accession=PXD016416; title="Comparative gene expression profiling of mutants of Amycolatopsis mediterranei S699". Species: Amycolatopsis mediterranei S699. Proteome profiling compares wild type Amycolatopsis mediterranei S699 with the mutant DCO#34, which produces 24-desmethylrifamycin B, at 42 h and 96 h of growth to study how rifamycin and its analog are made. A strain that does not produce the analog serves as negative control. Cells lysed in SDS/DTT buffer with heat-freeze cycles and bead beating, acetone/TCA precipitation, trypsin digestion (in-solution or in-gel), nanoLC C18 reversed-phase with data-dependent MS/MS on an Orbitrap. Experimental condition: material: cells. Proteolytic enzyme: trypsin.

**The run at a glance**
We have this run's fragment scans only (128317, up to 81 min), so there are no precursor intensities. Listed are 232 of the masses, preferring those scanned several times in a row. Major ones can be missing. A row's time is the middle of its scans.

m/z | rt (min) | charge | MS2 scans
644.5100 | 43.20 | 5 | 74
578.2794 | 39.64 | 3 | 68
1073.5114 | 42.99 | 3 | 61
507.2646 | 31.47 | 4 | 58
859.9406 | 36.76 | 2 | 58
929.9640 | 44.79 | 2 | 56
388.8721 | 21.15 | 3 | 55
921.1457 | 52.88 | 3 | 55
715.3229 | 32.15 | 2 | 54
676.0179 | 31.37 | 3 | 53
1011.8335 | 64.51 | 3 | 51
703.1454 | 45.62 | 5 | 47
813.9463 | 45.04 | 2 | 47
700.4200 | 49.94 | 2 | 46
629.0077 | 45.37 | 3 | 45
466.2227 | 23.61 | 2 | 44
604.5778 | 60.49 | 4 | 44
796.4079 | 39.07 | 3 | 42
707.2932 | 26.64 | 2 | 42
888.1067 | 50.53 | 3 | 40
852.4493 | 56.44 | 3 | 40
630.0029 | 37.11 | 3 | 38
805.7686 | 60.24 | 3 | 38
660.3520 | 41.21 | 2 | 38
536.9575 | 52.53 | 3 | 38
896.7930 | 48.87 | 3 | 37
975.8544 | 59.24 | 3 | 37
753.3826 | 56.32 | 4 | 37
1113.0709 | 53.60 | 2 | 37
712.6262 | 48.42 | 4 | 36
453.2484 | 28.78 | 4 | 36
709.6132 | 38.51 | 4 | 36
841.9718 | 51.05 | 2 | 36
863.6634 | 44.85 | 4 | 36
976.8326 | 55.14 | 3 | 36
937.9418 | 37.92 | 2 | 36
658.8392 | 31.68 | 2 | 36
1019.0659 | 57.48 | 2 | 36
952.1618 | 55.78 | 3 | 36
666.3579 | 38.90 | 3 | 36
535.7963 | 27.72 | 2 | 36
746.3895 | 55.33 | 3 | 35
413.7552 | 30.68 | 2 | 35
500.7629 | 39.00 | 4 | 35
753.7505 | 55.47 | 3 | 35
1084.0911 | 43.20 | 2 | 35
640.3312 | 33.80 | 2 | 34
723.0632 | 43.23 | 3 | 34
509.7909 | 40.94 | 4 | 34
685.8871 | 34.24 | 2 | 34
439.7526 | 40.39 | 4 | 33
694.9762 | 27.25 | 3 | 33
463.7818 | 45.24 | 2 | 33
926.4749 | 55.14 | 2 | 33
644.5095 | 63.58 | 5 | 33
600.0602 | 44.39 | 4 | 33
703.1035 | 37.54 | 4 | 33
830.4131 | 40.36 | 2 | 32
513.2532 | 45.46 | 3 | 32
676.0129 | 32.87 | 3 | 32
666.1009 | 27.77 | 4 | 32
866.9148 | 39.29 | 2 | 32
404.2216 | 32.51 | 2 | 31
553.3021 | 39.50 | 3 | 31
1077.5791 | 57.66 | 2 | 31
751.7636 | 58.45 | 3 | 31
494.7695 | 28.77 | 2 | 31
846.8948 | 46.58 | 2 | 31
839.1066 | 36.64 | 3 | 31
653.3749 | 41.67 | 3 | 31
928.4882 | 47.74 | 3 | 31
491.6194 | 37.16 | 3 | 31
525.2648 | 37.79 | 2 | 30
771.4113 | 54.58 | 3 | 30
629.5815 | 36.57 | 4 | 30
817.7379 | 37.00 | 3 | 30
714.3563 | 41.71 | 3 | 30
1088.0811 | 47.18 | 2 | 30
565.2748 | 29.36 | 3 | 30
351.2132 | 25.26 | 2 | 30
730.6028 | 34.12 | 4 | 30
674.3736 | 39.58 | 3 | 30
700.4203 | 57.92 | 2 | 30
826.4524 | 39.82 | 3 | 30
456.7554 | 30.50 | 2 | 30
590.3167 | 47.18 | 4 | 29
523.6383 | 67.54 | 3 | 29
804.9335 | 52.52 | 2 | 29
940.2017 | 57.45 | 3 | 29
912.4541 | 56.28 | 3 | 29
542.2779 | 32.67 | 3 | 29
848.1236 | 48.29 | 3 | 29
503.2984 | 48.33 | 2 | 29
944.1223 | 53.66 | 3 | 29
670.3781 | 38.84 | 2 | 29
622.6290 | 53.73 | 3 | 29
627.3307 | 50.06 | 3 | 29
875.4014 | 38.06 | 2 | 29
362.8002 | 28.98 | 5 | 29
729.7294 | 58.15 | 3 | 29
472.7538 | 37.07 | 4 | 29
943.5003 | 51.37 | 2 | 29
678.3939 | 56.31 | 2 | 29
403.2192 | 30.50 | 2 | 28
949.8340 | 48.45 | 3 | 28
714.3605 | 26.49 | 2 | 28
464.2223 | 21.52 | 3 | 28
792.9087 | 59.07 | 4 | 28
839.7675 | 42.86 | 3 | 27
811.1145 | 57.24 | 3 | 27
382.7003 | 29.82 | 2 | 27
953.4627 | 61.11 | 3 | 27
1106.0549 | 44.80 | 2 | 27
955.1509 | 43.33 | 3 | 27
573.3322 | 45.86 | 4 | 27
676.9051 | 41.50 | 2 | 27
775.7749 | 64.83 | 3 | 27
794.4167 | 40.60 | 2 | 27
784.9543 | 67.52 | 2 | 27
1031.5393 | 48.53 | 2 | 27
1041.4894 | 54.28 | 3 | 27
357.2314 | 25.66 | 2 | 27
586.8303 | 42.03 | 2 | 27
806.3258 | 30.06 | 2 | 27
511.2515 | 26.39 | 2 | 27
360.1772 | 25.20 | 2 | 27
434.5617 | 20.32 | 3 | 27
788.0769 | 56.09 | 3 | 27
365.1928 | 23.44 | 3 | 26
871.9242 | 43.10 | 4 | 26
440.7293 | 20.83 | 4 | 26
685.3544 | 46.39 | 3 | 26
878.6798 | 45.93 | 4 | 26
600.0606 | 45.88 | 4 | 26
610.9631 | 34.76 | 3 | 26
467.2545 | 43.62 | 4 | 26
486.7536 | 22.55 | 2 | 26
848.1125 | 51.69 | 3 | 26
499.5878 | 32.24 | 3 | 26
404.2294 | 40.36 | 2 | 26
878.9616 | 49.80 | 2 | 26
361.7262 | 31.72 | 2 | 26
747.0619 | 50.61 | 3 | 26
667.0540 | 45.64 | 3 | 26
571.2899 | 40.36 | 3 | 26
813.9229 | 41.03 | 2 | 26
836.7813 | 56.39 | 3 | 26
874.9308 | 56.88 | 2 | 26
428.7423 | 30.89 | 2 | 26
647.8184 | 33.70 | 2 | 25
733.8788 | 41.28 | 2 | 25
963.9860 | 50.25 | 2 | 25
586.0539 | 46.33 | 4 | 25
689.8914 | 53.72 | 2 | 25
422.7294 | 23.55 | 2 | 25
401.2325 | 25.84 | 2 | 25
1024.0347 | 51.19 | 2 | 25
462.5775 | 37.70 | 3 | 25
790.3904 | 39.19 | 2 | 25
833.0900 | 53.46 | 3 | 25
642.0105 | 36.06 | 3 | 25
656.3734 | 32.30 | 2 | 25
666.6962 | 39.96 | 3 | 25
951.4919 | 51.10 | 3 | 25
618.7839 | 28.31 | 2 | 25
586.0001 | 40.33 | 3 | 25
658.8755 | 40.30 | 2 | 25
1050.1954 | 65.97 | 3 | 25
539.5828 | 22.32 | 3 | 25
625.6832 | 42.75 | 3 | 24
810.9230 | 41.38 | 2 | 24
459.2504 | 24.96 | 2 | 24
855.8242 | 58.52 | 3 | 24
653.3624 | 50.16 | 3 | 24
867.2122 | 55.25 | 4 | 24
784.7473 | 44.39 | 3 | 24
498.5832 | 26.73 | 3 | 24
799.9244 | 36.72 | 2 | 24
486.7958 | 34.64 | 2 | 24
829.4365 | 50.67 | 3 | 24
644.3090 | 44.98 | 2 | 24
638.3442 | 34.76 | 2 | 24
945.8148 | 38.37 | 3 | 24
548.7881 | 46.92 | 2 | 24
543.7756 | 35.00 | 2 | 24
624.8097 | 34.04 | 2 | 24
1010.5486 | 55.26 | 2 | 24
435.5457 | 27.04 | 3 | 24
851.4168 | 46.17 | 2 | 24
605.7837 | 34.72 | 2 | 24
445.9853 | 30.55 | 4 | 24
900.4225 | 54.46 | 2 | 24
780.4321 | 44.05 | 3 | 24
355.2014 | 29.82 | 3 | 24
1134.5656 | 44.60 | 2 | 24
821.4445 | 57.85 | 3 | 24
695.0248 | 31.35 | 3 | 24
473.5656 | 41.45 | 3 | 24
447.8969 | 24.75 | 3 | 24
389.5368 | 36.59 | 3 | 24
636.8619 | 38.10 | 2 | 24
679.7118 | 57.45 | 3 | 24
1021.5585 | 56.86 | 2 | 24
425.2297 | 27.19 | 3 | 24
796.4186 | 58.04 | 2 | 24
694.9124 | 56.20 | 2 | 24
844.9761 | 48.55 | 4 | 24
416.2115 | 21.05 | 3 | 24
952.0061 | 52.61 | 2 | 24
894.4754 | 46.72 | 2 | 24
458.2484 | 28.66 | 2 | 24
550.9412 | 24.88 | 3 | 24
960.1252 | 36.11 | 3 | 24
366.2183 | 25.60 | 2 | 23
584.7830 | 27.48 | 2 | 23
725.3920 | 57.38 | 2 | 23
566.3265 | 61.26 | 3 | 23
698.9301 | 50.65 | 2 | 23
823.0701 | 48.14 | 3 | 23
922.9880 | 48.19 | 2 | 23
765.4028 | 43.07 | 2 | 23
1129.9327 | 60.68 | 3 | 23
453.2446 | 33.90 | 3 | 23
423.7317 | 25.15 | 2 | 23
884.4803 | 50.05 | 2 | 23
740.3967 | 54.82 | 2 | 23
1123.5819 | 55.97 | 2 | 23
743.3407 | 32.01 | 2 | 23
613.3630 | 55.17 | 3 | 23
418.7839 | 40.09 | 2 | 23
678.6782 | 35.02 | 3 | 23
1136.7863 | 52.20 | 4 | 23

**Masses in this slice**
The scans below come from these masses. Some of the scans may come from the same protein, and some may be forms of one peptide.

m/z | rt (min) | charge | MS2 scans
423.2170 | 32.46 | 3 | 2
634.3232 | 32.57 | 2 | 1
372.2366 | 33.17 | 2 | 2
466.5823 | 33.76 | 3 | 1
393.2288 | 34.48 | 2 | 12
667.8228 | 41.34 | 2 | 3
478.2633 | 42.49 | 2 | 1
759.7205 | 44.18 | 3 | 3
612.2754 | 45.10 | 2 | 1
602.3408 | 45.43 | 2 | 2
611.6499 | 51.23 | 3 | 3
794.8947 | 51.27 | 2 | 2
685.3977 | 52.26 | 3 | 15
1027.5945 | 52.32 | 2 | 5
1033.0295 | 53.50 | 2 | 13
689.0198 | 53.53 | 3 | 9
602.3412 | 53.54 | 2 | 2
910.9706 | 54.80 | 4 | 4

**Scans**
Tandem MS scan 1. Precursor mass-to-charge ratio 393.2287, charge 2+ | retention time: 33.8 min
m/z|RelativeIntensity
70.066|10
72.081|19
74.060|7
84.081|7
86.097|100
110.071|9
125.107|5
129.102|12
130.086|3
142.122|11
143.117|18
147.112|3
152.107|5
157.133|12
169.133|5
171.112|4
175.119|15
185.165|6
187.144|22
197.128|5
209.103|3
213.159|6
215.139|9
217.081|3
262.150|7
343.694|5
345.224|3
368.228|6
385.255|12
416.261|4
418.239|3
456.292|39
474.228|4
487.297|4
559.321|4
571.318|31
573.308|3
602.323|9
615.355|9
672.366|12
Proposed sequence: LTDAPLR, probability 99%
Source protein: Acetyltransferase (RAM_40950, A0A9R0P5N3)
Fragment annotation: 70.07 [immonium P], 74.06 [immonium T], 86.10 [immonium L/I], 175.12 [y1], 187.14 [a2], 197.13 [b2-18], 215.14 [b2], 217.08 [internal-TD], 368.23 [y3-17], 385.26 [y3], 456.29 [y4], 571.32 [y5], 672.37 [y6]

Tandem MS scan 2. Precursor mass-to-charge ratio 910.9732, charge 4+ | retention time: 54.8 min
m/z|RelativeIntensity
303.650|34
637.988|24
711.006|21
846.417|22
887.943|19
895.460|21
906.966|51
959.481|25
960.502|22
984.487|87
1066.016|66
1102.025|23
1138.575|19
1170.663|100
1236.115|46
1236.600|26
Proposed sequence: DLDLLRPIYAPTAAYGHFGRPELDLPWESTAR, probability 60% / something unlisted, probability 40%
Source protein: S-adenosylmethionine synthase (metK, A0A9R0NVA1), if the peptide is right
Fragment annotation: 711.01 [y18^3], 846.42 [y7], 959.48 [y8], 984.49 [y17^2], 1066.02 [y18^2], 1170.66 [b10], 1236.12 [y22^2]

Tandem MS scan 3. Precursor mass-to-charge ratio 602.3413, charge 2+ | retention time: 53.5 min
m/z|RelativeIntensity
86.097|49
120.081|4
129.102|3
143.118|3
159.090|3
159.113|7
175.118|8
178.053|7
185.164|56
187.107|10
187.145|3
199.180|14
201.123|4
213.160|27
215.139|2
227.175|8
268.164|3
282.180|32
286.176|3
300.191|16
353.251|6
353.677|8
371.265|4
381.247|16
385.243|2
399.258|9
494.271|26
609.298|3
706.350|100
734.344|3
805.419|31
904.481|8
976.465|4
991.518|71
Proposed sequence: VLSVVPDFATR, probability 99%
Source protein: Activator of HSP90 ATPase (RAM_20870, A0A9R0U9B6)
Fragment annotation: 86.10 [immonium L/I], 120.08 [immonium F], 159.11 [internal-SV-28], 175.12 [y1], 185.16 [a2], 187.11 [internal-SV], 201.12 [internal-LS], 213.16 [b2], 268.16 [internal-SVV-18], 282.18 [b3-18], 286.18 [internal-SVV], 300.19 [b3], 353.68 [y6^2], 371.27 [a4], 381.25 [b4-18], 399.26 [b4], 494.27 [y4], 609.30 [y5], 706.35 [y6], 805.42 [y7], 904.48 [y8], 991.52 [y9]

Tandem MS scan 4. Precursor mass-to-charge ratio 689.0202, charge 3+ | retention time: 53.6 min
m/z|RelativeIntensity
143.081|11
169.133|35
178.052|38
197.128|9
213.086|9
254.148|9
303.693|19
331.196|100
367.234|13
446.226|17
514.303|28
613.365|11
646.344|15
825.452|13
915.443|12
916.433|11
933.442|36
Proposed sequence: AAPVGLFVETFGTETVDPSK, probability 90%
Source protein: S-adenosylmethionine synthase (metK, A0A9R0NVA1)
Fragment annotation: 143.08 [b2], 169.13 [internal-PV-28], 197.13 [internal-PV], 213.09 [internal-DP], 254.15 [internal-PVG], 331.20 [y3], 367.23 [internal-PVGL], 446.23 [y4], 514.30 [internal-PVGLF], 613.37 [internal-PVGLFV], 646.34 [y6], 915.44 [y9-18], 916.43 [y9-17], 933.44 [y9]

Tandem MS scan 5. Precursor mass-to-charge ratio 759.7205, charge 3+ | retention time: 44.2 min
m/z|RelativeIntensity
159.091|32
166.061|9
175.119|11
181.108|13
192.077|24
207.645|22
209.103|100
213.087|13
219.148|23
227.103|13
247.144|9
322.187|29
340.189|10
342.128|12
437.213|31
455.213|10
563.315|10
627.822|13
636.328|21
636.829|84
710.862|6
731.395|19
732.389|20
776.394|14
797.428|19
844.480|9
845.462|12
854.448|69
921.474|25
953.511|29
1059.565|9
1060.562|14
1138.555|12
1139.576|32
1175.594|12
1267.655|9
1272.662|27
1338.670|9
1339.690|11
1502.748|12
Proposed sequence: AHIDPELYAQWVGPHSVTTR, probability 99%
Source protein: Activator of HSP90 ATPase (RAM_20870, A0A9R0U9B6)
Fragment annotation: 159.09 [immonium W], 175.12 [y1], 181.11 [a2], 209.10 [b2], 213.09 [internal-DP], 227.10 [internal-PE], 322.19 [b3], 340.19 [internal-PEL], 342.13 [internal-DPE], 437.21 [b4], 455.21 [internal-IDPE], 563.32 [y5], 776.39 [b7], 797.43 [y7], 854.45 [y8], 953.51 [y9], 1138.56 [b10], 1267.66 [y11]

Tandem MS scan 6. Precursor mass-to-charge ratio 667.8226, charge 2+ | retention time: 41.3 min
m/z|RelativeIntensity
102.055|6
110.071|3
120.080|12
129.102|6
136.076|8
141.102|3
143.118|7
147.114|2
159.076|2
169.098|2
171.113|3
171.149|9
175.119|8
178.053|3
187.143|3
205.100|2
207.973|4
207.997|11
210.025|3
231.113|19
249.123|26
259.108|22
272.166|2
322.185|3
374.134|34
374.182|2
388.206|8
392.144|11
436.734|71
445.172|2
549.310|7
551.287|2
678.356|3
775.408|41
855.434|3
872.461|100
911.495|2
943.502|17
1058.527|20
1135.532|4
Proposed sequence: EFDAPPEQVFR, probability 99%
Source protein: Activator of HSP90 ATPase (RAM_20870, A0A9R0U9B6)
Fragment annotation: 102.06 [a1], 120.08 [immonium F], 141.10 [internal-AP-28], 169.10 [internal-AP], 175.12 [y1], 249.12 [a2], 259.11 [b2-18], 322.19 [y2], 374.13 [b3-18], 388.21 [y6^2], 392.14 [b3], 436.73 [y7^2], 445.17 [b4-18], 549.31 [y4], 678.36 [y5], 775.41 [y6], 855.43 [y7-17], 872.46 [y7], 943.50 [y8], 1058.53 [y9]

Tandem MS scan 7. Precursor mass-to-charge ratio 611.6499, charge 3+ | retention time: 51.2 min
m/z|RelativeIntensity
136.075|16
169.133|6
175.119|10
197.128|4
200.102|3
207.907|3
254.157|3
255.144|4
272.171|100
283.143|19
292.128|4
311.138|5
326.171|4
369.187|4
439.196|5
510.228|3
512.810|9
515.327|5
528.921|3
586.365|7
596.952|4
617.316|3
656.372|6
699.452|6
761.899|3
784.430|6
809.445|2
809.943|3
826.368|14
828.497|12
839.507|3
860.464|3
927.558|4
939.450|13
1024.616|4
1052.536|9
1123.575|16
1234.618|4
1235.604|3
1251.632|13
Proposed sequence: FYQALLGGEVDRPDPR, probability 90%
Source protein: VOC domain-containing protein (RAM_13775, A0A9R0NV81)
Fragment annotation: 136.08 [immonium Y], 175.12 [y1], 200.10 [internal-QA], 255.14 [y2-17], 272.17 [y2], 283.14 [a2], 292.13 [internal-YQ], 311.14 [b2], 369.19 [y3-18], 439.20 [b3], 510.23 [b4], 761.90 [y14^2]

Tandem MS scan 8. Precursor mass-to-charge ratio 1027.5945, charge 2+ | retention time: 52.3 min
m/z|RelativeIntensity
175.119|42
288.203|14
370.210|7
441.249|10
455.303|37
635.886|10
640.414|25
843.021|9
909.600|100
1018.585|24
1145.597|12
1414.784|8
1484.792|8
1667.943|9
Proposed sequence: IQQAITEVFDLRPAAIIR, probability 90%
Source protein: S-adenosylmethionine synthase (metK, A0A9R0NVA1)
Fragment annotation: 175.12 [y1], 288.20 [y2], 370.21 [b3], 441.25 [b4], 455.30 [y4-17], 635.89 [y11^2], 640.41 [y6], 909.60 [y8], 1018.59 [parent-18^2], 1145.60 [b10], 1414.78 [b12], 1667.94 [y15-17]

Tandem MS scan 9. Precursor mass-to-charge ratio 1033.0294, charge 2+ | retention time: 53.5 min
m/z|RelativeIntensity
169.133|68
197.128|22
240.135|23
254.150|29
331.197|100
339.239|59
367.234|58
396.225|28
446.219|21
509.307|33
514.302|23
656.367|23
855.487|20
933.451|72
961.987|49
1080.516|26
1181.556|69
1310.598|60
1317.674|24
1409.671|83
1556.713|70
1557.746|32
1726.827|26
Same neutral mass as scan 4, at another charge and at about the same time. Recurring here: that scan's y3, y4 and y9.
Proposed sequence: AAPVGLFVETFGTETVDPSK, probability 99%
Source protein: S-adenosylmethionine synthase (metK, A0A9R0NVA1)
Fragment annotation: 169.13 [internal-PV-28], 197.13 [internal-PV], 240.14 [b3], 254.15 [internal-PVG], 331.20 [y3], 367.23 [internal-PVGL], 396.23 [b5], 446.22 [y4], 509.31 [b6], 514.30 [internal-PVGLF], 656.37 [b7], 933.45 [y9], 961.99 [y18^2], 1080.52 [y10], 1181.56 [y11], 1310.60 [y12], 1409.67 [y13], 1726.83 [y16]

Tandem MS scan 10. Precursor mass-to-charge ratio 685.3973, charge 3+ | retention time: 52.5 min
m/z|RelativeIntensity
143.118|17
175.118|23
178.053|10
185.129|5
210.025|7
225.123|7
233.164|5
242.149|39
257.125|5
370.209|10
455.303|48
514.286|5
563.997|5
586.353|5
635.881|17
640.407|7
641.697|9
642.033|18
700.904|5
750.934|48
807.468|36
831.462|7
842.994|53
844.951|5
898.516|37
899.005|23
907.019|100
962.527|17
The same neutral mass as scan 8, at another charge and at about the same time. The peaks in common include that scan's b3, y1, y6 and y11^2.
Proposed sequence: IQQAITEVFDLRPAAIIR, probability 99%
Source protein: S-adenosylmethionine synthase (metK, A0A9R0NVA1)
Fragment annotation: 175.12 [y1], 185.13 [internal-AI], 225.12 [b2-17], 242.15 [b2], 257.13 [internal-QQ], 370.21 [b3], 455.30 [y8^2], 586.35 [y10^2], 635.88 [y11^2], 640.41 [y6], 750.93 [y13^2], 807.47 [y14^2], 842.99 [y15^2], 898.52 [y16-17^2], 907.02 [y16^2], 962.53 [y17-17^2]

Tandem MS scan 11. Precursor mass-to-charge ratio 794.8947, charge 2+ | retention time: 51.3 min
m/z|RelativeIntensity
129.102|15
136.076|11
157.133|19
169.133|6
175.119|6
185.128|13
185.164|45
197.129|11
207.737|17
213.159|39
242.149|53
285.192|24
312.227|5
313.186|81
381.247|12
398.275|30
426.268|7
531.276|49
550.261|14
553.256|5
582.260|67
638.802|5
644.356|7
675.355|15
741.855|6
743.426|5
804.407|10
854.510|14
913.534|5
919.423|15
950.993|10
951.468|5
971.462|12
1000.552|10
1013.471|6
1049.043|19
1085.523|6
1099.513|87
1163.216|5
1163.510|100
Proposed sequence: ALGALPM(ox)DEWTVNR, probability 99%
Source protein: Acetyltransferase (RAM_40950, A0A9R0P5N3)
Fragment annotation: 157.13 [a2], 175.12 [y1], 185.13 [b2], 242.15 [b3], 285.19 [a4], 313.19 [b4], 398.28 [a5], 426.27 [b5], 550.26 [y9-64^2], 582.26 [y9^2], 638.80 [y10^2], 675.36 [y5], 919.42 [y7], 1099.51 [y9-64], 1163.51 [y9]

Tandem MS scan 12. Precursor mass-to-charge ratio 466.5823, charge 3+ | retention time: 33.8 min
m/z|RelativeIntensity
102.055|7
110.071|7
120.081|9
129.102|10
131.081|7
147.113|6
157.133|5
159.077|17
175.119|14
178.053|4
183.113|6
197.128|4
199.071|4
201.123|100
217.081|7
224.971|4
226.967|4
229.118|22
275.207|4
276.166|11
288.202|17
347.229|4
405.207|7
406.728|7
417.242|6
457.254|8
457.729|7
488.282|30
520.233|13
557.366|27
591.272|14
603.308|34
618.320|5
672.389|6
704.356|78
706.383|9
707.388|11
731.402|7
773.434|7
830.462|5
Proposed sequence: no reliable match

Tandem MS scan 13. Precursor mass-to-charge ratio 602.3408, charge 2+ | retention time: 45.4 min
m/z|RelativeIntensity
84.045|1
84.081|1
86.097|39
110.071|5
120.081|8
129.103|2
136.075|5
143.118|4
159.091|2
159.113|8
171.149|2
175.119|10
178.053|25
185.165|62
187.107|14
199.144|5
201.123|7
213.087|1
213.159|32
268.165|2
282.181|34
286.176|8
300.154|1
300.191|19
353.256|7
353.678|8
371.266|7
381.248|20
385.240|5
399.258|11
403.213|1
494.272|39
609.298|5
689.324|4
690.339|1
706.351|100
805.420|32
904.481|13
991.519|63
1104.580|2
Same precursor as scan 3, but 8 min earlier. Shared peaks include scan 3's y1, y4, y5, y6, y6^2, y7, y8 and y9.
Proposed sequence: VLSVVPDFATR, probability 99%
Source protein: Activator of HSP90 ATPase (RAM_20870, A0A9R0U9B6)
Fragment annotation: 86.10 [immonium L/I], 120.08 [immonium F], 159.11 [internal-SV-28], 171.15 [internal-VV-28], 175.12 [y1], 185.17 [a2], 187.11 [internal-SV], 199.14 [internal-VV], 201.12 [internal-LS], 213.09 [internal-PD], 213.16 [b2], 268.17 [internal-SVV-18], 282.18 [b3-18], 286.18 [internal-SVV], 300.19 [b3], 353.68 [y6^2], 371.27 [a4], 381.25 [b4-18], 399.26 [b4], 403.21 [y7^2], 494.27 [y4], 609.30 [y5], 689.32 [y6-17], 706.35 [y6], 805.42 [y7], 904.48 [y8], 991.52 [y9]

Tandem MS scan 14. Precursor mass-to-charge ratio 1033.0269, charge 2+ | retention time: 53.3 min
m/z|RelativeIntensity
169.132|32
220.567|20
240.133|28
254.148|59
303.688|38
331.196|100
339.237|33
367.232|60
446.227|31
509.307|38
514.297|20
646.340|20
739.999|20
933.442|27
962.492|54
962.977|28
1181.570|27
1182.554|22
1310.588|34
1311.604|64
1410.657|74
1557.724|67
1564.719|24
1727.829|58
Same neutral mass as scan 4, in a different charge state and at about the same time. Recurring here: scan 4's y3, y4, y6 and y9.
Proposed sequence: AAPVGLFVETFGTETVDPSK, probability 90%
Source protein: S-adenosylmethionine synthase (metK, A0A9R0NVA1)
Fragment annotation: 240.13 [b3], 254.15 [internal-PVG], 331.20 [y3], 367.23 [internal-PVGL], 446.23 [y4], 509.31 [b6], 514.30 [internal-PVGLF], 646.34 [y6], 933.44 [y9], 1181.57 [y11], 1310.59 [y12]

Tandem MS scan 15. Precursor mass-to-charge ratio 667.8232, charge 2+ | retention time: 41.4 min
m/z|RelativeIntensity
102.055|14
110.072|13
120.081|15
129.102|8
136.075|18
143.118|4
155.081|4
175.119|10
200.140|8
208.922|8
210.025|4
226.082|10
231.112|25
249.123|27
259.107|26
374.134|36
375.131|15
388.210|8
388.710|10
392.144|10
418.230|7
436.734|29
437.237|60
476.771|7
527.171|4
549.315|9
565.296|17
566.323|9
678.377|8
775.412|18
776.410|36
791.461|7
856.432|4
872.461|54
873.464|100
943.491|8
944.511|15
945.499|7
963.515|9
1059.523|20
The same precursor as scan 6 and at about the same time. Recurring here: scan 6's b3, y1, y4, y6, y6^2, y7, y7^2 and y8.
Proposed sequence: EFDAPPEQVFR, probability 99%
Source protein: Activator of HSP90 ATPase (RAM_20870, A0A9R0U9B6)
Fragment annotation: 102.06 [a1], 120.08 [immonium F], 175.12 [y1], 249.12 [a2], 259.11 [b2-18], 374.13 [b3-18], 388.21 [y6^2], 392.14 [b3], 436.73 [y7^2], 549.32 [y4], 775.41 [y6], 872.46 [y7], 943.49 [y8]

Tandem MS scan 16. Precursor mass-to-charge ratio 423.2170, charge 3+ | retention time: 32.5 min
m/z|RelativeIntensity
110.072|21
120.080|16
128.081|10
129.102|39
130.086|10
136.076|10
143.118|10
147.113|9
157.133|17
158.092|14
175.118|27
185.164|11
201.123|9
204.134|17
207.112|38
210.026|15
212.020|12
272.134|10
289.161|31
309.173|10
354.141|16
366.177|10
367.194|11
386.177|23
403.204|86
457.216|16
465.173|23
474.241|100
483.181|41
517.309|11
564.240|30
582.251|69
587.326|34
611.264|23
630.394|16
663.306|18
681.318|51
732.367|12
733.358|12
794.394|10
Proposed sequence: ESHEVVLANGGR, probability 99%
Source protein: VOC domain-containing protein (RAM_13775, A0A9R0NV81)
Fragment annotation: 110.07 [immonium H], 158.09 [y1-17], 175.12 [y1], 272.13 [y3-17], 289.16 [y3], 354.14 [b3], 366.18 [internal-HEV], 386.18 [y4-17], 403.20 [y4], 457.22 [y5-17], 465.17 [b4-18], 474.24 [y5], 483.18 [b4], 564.24 [b5-18], 582.25 [b5], 587.33 [y6], 663.31 [b6-18], 681.32 [b6]

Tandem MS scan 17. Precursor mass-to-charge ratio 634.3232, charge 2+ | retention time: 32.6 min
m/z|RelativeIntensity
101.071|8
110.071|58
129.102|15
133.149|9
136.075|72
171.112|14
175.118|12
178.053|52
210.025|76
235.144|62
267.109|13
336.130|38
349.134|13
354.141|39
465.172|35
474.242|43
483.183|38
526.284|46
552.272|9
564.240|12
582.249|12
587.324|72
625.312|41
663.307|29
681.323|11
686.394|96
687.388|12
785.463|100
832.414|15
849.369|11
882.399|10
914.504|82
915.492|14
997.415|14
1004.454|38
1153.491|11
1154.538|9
Same neutral mass as scan 16, at another charge and at about the same time. Recurring here: that scan's b3, b4, b5, b6, y1, y5 and y6.
Proposed sequence: ESHEVVLANGGR, probability 99%
Source protein: VOC domain-containing protein (RAM_13775, A0A9R0NV81)
Fragment annotation: 110.07 [immonium H], 175.12 [y1], 267.11 [internal-HE], 336.13 [b3-18], 354.14 [b3], 465.17 [b4-18], 474.24 [y5], 483.18 [b4], 526.28 [y10^2], 564.24 [b5-18], 582.25 [b5], 587.32 [y6], 625.31 [parent-18^2], 663.31 [b6-18], 681.32 [b6], 686.39 [y7], 785.46 [y8], 914.50 [y9]

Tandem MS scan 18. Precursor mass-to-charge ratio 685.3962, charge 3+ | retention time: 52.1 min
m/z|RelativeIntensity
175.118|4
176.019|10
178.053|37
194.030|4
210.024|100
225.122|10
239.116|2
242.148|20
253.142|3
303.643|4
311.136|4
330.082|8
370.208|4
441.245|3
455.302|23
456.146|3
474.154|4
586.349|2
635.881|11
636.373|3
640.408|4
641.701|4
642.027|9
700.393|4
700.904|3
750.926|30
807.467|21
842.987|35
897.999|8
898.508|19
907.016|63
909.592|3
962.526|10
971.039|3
Same precursor as scan 10 and at about the same time. Recurring here: that scan's y6, y8^2, y10^2, y11^2, y13^2, y14^2, y15^2 and y16^2.
Proposed sequence: IQQAITEVFDLRPAAIIR, probability 99%
Source protein: S-adenosylmethionine synthase (metK, A0A9R0NVA1)
Fragment annotation: 175.12 [y1], 225.12 [b2-17], 242.15 [b2], 370.21 [b3], 441.25 [b4], 455.30 [y8^2], 586.35 [y10^2], 635.88 [y11^2], 640.41 [y6], 700.39 [y12^2], 750.93 [y13^2], 807.47 [y14^2], 842.99 [y15^2], 898.00 [y16-18^2], 898.51 [y16-17^2], 907.02 [y16^2], 909.59 [y8], 962.53 [y17-17^2], 971.04 [y17^2]

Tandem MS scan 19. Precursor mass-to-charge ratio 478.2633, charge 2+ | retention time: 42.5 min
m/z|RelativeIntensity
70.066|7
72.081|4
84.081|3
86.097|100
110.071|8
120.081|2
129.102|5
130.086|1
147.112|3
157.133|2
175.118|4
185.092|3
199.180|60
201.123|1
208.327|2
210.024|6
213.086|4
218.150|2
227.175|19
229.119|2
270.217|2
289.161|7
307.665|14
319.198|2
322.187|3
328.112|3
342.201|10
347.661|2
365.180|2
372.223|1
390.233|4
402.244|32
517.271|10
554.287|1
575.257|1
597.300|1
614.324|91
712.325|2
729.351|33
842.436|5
Proposed sequence: LLDPDLGGR, probability 99%
Source protein: VOC domain-containing protein (RAM_13775, A0A9R0NV81)
Fragment annotation: 70.07 [immonium P], 86.10 [immonium L/I], 175.12 [y1], 185.09 [internal-DP-28], 199.18 [a2], 201.12 [internal-LD-28], 213.09 [internal-DP], 227.18 [b2], 229.12 [internal-LD], 289.16 [y3], 307.67 [y6^2], 328.11 [internal-DPD], 342.20 [b3], 365.18 [y7^2], 402.24 [y4], 517.27 [y5], 597.30 [y6-17], 614.32 [y6], 712.33 [y7-17], 729.35 [y7], 842.44 [y8]

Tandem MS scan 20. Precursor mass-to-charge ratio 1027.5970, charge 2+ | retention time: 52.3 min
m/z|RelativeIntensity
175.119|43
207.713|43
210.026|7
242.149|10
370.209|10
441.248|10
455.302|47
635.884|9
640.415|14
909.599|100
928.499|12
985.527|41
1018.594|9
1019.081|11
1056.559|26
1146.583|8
Same precursor as scan 8 and at about the same time. The peaks in common include scan 8's b3, b4, y1, y6, y8 and y11^2.
Proposed sequence: IQQAITEVFDLRPAAIIR, probability 90%
Source protein: S-adenosylmethionine synthase (metK, A0A9R0NVA1)
Fragment annotation: 175.12 [y1], 242.15 [b2], 370.21 [b3], 441.25 [b4], 455.30 [y4-17], 635.88 [y11^2], 640.42 [y6], 909.60 [y8], 1018.59 [parent-18^2], 1019.08 [parent-17^2]

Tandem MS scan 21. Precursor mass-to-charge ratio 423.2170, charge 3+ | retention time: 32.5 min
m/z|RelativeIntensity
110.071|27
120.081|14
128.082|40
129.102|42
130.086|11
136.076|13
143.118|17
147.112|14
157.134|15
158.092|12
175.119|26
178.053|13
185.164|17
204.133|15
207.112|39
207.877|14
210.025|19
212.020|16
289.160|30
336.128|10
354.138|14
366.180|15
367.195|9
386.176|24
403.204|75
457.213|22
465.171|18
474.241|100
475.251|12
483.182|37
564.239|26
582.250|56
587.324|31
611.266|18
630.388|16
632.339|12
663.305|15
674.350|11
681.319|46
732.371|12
The same precursor as scan 16 and at about the same time. Recurring here: that scan's b4, b5, b6, y1, y3, y4, y5 and y6.
Proposed sequence: ESHEVVLANGGR, probability 99%
Source protein: VOC domain-containing protein (RAM_13775, A0A9R0NV81)
Fragment annotation: 110.07 [immonium H], 158.09 [y1-17], 175.12 [y1], 289.16 [y3], 336.13 [b3-18], 354.14 [b3], 386.18 [y4-17], 403.20 [y4], 457.21 [y5-17], 465.17 [b4-18], 474.24 [y5], 483.18 [b4], 564.24 [b5-18], 582.25 [b5], 587.32 [y6], 663.31 [b6-18], 681.32 [b6]

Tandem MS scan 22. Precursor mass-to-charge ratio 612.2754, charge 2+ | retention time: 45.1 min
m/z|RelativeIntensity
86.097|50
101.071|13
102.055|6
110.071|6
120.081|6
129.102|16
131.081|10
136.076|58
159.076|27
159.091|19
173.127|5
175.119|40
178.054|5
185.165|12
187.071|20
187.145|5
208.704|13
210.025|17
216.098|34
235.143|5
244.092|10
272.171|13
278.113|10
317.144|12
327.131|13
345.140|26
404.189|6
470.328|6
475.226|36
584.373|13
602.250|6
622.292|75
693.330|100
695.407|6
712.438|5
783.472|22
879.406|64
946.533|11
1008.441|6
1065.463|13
Proposed sequence: TGGEWAFANDR, probability 99%
Source protein: Activator of HSP90 ATPase (RAM_20870, A0A9R0U9B6)
Fragment annotation: 102.06 [immonium E], 120.08 [immonium F], 131.08 [a2], 159.08 [b2], 159.09 [immonium W], 175.12 [y1], 187.07 [internal-GE], 216.10 [b3], 244.09 [internal-GGE], 317.14 [a4], 327.13 [b4-18], 345.14 [b4], 404.19 [y3], 475.23 [y4], 602.25 [b6], 622.29 [y5], 693.33 [y6], 879.41 [y7], 1008.44 [y8], 1065.46 [y9]

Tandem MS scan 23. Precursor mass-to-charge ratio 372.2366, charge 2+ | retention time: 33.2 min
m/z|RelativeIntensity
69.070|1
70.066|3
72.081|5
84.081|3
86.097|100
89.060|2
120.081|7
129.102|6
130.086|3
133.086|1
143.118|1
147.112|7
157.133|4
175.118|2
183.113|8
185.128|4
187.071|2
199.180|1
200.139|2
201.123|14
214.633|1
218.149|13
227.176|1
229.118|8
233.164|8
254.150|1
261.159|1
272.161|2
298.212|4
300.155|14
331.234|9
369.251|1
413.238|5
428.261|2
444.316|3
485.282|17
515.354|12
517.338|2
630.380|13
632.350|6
Proposed sequence: LDALLAK, probability 99%
Source protein: Activator of HSP90 ATPase (RAM_20870, A0A9R0U9B6)
Fragment annotation: 84.08 [immonium K-17], 86.10 [immonium L/I], 129.10 [y1-18], 130.09 [y1-17], 147.11 [y1], 157.13 [internal-AL-28], 185.13 [internal-AL], 187.07 [internal-DA], 199.18 [internal-LL-28], 200.14 [y2-18], 201.12 [a2], 218.15 [y2], 227.18 [internal-LL], 229.12 [b2], 272.16 [a3], 298.21 [internal-ALL], 300.16 [b3], 331.23 [y3], 369.25 [internal-ALLA], 413.24 [b4], 444.32 [y4], 515.35 [y5], 630.38 [y6]

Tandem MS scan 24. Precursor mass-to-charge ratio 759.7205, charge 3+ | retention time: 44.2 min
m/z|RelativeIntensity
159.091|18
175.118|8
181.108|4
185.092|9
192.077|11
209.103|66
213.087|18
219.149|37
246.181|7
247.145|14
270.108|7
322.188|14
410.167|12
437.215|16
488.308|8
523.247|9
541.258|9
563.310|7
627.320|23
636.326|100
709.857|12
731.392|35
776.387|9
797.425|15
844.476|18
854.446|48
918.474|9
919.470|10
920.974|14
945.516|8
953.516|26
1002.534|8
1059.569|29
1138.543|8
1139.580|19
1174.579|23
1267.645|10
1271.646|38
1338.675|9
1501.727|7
The same precursor as scan 5 and at about the same time. The peaks in common include that scan's b7, b10, y1, y5, y7, y8, y9 and y11.
Proposed sequence: AHIDPELYAQWVGPHSVTTR, probability 99%
Source protein: Activator of HSP90 ATPase (RAM_20870, A0A9R0U9B6)
Fragment annotation: 159.09 [immonium W], 175.12 [y1], 181.11 [a2], 209.10 [b2], 322.19 [b3], 437.22 [b4], 563.31 [y5], 776.39 [b7], 797.43 [y7], 854.45 [y8], 920.97 [y16^2], 953.52 [y9], 1138.54 [b10], 1139.58 [y10], 1267.65 [y11], 1338.68 [y12], 1501.73 [y13]
Probably co-isolated: VFPDGGTIGADELVK, charge 2, m/z 759.39; its peaks: 246.18 [y2], 247.15 [b2], 488.31 [y4], 731.39 [y7], 844.48 [y8], 945.52 [y9], 1059.57 [y11], 1271.65 [y13]

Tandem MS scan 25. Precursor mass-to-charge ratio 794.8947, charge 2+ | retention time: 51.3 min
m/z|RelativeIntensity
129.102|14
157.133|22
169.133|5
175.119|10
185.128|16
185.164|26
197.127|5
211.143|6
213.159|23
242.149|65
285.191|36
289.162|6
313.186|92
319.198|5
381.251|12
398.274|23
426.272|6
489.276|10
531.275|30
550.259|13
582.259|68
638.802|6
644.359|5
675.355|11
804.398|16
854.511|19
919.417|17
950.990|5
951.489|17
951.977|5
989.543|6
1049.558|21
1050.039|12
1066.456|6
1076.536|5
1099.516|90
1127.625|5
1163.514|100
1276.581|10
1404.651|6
The same precursor as scan 11 and at about the same time. The peaks in common include that scan's b4, b5, y1, y5, y7, y9, y9^2 and y10^2.
Proposed sequence: ALGALPM(ox)DEWTVNR, probability 99%
Source protein: Acetyltransferase (RAM_40950, A0A9R0P5N3)
Fragment annotation: 157.13 [a2], 175.12 [y1], 185.13 [b2], 211.14 [internal-LP], 242.15 [b3], 285.19 [a4], 289.16 [y2], 313.19 [b4], 398.27 [a5], 426.27 [b5], 489.28 [y4], 550.26 [y9-64^2], 582.26 [y9^2], 638.80 [y10^2], 675.36 [y5], 804.40 [y6], 919.42 [y7], 1066.46 [y8], 1099.52 [y9-64], 1163.51 [y9], 1276.58 [y10], 1404.65 [y12]

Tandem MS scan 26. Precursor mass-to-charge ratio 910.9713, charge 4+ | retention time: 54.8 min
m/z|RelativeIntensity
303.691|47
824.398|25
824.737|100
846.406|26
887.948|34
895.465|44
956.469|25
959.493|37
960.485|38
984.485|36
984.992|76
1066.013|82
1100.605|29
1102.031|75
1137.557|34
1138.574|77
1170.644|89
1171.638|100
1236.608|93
Proposed sequence: DLDLLRPIYAPTAAYGHFGRPELDLPWESTAR, probability 60% / something unlisted, probability 40%
Source protein: S-adenosylmethionine synthase (metK, A0A9R0NVA1), if the peptide is right
Fragment annotation: 824.40 [y22^3], 846.41 [y7], 959.49 [y8], 984.49 [y17^2], 984.99 [y17^2 M+1], 1066.01 [y18^2], 1170.64 [b10], 1171.64 [b10 M+1]

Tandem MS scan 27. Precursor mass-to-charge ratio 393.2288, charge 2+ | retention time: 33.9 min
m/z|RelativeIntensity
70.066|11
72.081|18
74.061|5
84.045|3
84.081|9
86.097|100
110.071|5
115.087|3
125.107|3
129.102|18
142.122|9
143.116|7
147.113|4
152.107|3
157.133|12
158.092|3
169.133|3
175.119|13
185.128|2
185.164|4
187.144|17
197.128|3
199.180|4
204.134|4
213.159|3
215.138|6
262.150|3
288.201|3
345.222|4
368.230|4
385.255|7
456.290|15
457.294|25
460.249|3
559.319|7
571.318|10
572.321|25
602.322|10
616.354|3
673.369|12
The same precursor as scan 1 and at about the same time. Shared peaks include scan 1's b2, y1, y3, y4 and y5.
Proposed sequence: LTDAPLR, probability 99%
Source protein: Acetyltransferase (RAM_40950, A0A9R0P5N3)
Fragment annotation: 70.07 [immonium P], 74.06 [immonium T], 86.10 [immonium L/I], 158.09 [y1-17], 175.12 [y1], 187.14 [a2], 197.13 [b2-18], 215.14 [b2], 288.20 [y2], 368.23 [y3-17], 385.26 [y3], 456.29 [y4], 571.32 [y5]

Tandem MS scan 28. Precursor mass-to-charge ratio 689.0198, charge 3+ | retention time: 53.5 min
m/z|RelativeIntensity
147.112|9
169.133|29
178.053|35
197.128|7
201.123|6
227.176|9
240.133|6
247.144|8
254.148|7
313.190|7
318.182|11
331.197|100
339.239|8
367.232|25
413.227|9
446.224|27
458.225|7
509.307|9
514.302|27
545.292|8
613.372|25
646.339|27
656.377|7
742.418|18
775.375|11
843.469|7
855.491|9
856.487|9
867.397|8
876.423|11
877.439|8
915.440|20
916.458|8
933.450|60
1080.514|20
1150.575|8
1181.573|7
The same precursor as scan 4 and at about the same time. Shared peaks include that scan's y3, y4, y6 and y9.
Proposed sequence: AAPVGLFVETFGTETVDPSK, probability 99%
Source protein: S-adenosylmethionine synthase (metK, A0A9R0NVA1)
Fragment annotation: 147.11 [y1], 169.13 [internal-PV-28], 197.13 [internal-PV], 201.12 [internal-TV], 240.13 [b3], 247.14 [internal-FV], 254.15 [internal-PVG], 313.19 [y3-18], 318.18 [internal-GLF], 331.20 [y3], 367.23 [internal-PVGL], 446.22 [y4], 458.23 [y9-18^2], 509.31 [b6], 514.30 [internal-PVGLF], 545.29 [y5], 613.37 [internal-PVGLFV], 646.34 [y6], 656.38 [b7], 775.38 [y7], 876.42 [y8], 915.44 [y9-18], 933.45 [y9], 1080.51 [y10], 1181.57 [y11]

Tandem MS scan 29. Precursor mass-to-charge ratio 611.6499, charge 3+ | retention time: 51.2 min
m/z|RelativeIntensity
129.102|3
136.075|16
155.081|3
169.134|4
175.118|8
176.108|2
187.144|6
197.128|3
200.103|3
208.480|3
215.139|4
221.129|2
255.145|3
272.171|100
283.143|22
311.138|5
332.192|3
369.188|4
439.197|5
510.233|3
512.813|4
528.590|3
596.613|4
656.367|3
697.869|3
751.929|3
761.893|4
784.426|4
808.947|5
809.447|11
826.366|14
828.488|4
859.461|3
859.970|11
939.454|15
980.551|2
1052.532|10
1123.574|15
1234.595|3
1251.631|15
Same precursor as scan 7 and at about the same time. The peaks in common include scan 7's b2, b3, b4, y1, y2 and y14^2.
Proposed sequence: FYQALLGGEVDRPDPR, probability 90%
Source protein: VOC domain-containing protein (RAM_13775, A0A9R0NV81)
Fragment annotation: 136.08 [immonium Y], 175.12 [y1], 200.10 [internal-QA], 255.15 [y2-17], 272.17 [y2], 283.14 [a2], 311.14 [b2], 369.19 [y3-18], 439.20 [b3], 510.23 [b4], 697.87 [y13^2], 761.89 [y14^2]

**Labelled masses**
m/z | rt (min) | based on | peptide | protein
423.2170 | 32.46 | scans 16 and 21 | ESHEVVLANGGR | VOC domain-containing protein (A0A9R0NV81)
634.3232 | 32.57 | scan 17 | ESHEVVLANGGR | VOC domain-containing protein (A0A9R0NV81)
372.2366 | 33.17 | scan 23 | LDALLAK | Activator of HSP90 ATPase (A0A9R0U9B6)
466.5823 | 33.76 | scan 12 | no label | -
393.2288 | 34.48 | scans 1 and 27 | LTDAPLR | Acetyltransferase (A0A9R0P5N3)
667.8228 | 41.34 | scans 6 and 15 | EFDAPPEQVFR | Activator of HSP90 ATPase (A0A9R0U9B6)
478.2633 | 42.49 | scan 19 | LLDPDLGGR | VOC domain-containing protein (A0A9R0NV81)
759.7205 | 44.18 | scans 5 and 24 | AHIDPELYAQWVGPHSVTTR | Activator of HSP90 ATPase (A0A9R0U9B6)
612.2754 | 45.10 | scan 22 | TGGEWAFANDR | Activator of HSP90 ATPase (A0A9R0U9B6)
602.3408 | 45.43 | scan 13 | VLSVVPDFATR | Activator of HSP90 ATPase (A0A9R0U9B6)
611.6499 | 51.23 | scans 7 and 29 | FYQALLGGEVDRPDPR | VOC domain-containing protein (A0A9R0NV81)
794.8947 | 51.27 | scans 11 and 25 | ALGALPM(ox)DEWTVNR | Acetyltransferase (A0A9R0P5N3)
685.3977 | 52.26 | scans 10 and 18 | IQQAITEVFDLRPAAIIR | metK
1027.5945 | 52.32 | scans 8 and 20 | IQQAITEVFDLRPAAIIR | metK
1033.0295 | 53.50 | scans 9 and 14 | AAPVGLFVETFGTETVDPSK | metK
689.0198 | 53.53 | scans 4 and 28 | AAPVGLFVETFGTETVDPSK | metK
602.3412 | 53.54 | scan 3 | VLSVVPDFATR | Activator of HSP90 ATPase (A0A9R0U9B6)
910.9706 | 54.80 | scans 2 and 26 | DLDLLRPIYAPTAAYGHFGRPELDLPWESTAR (uncertain) | metK, if the peptide is right

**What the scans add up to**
- Scans 1, 11, 25 and 27: 2 peptides of Acetyltransferase (RAM_40950, A0A9R0P5N3). These scans cover residues 134-154 of its 160 residues.
- Scans 3, 5, 6, 13, 15, 22, 23 and 24: 5 peptides of Activator of HSP90 ATPase (RAM_20870, A0A9R0U9B6). These scans cover residues 24-54, 62-72, 125-135 and 154-160 of its 162 residues.
- Scans 4, 8, 9, 10, 14, 18, 20 and 28: 2 peptides of S-adenosylmethionine synthase (metK, A0A9R0NVA1). These scans cover residues 308-345 of its 387 residues. Scans 2 and 26 may belong here too.
- Scans 7, 16, 17, 19, 21 and 29: 3 peptides of VOC domain-containing protein (RAM_13775, A0A9R0NV81). These scans cover residues 21-36 and 86-106 of its 125 residues.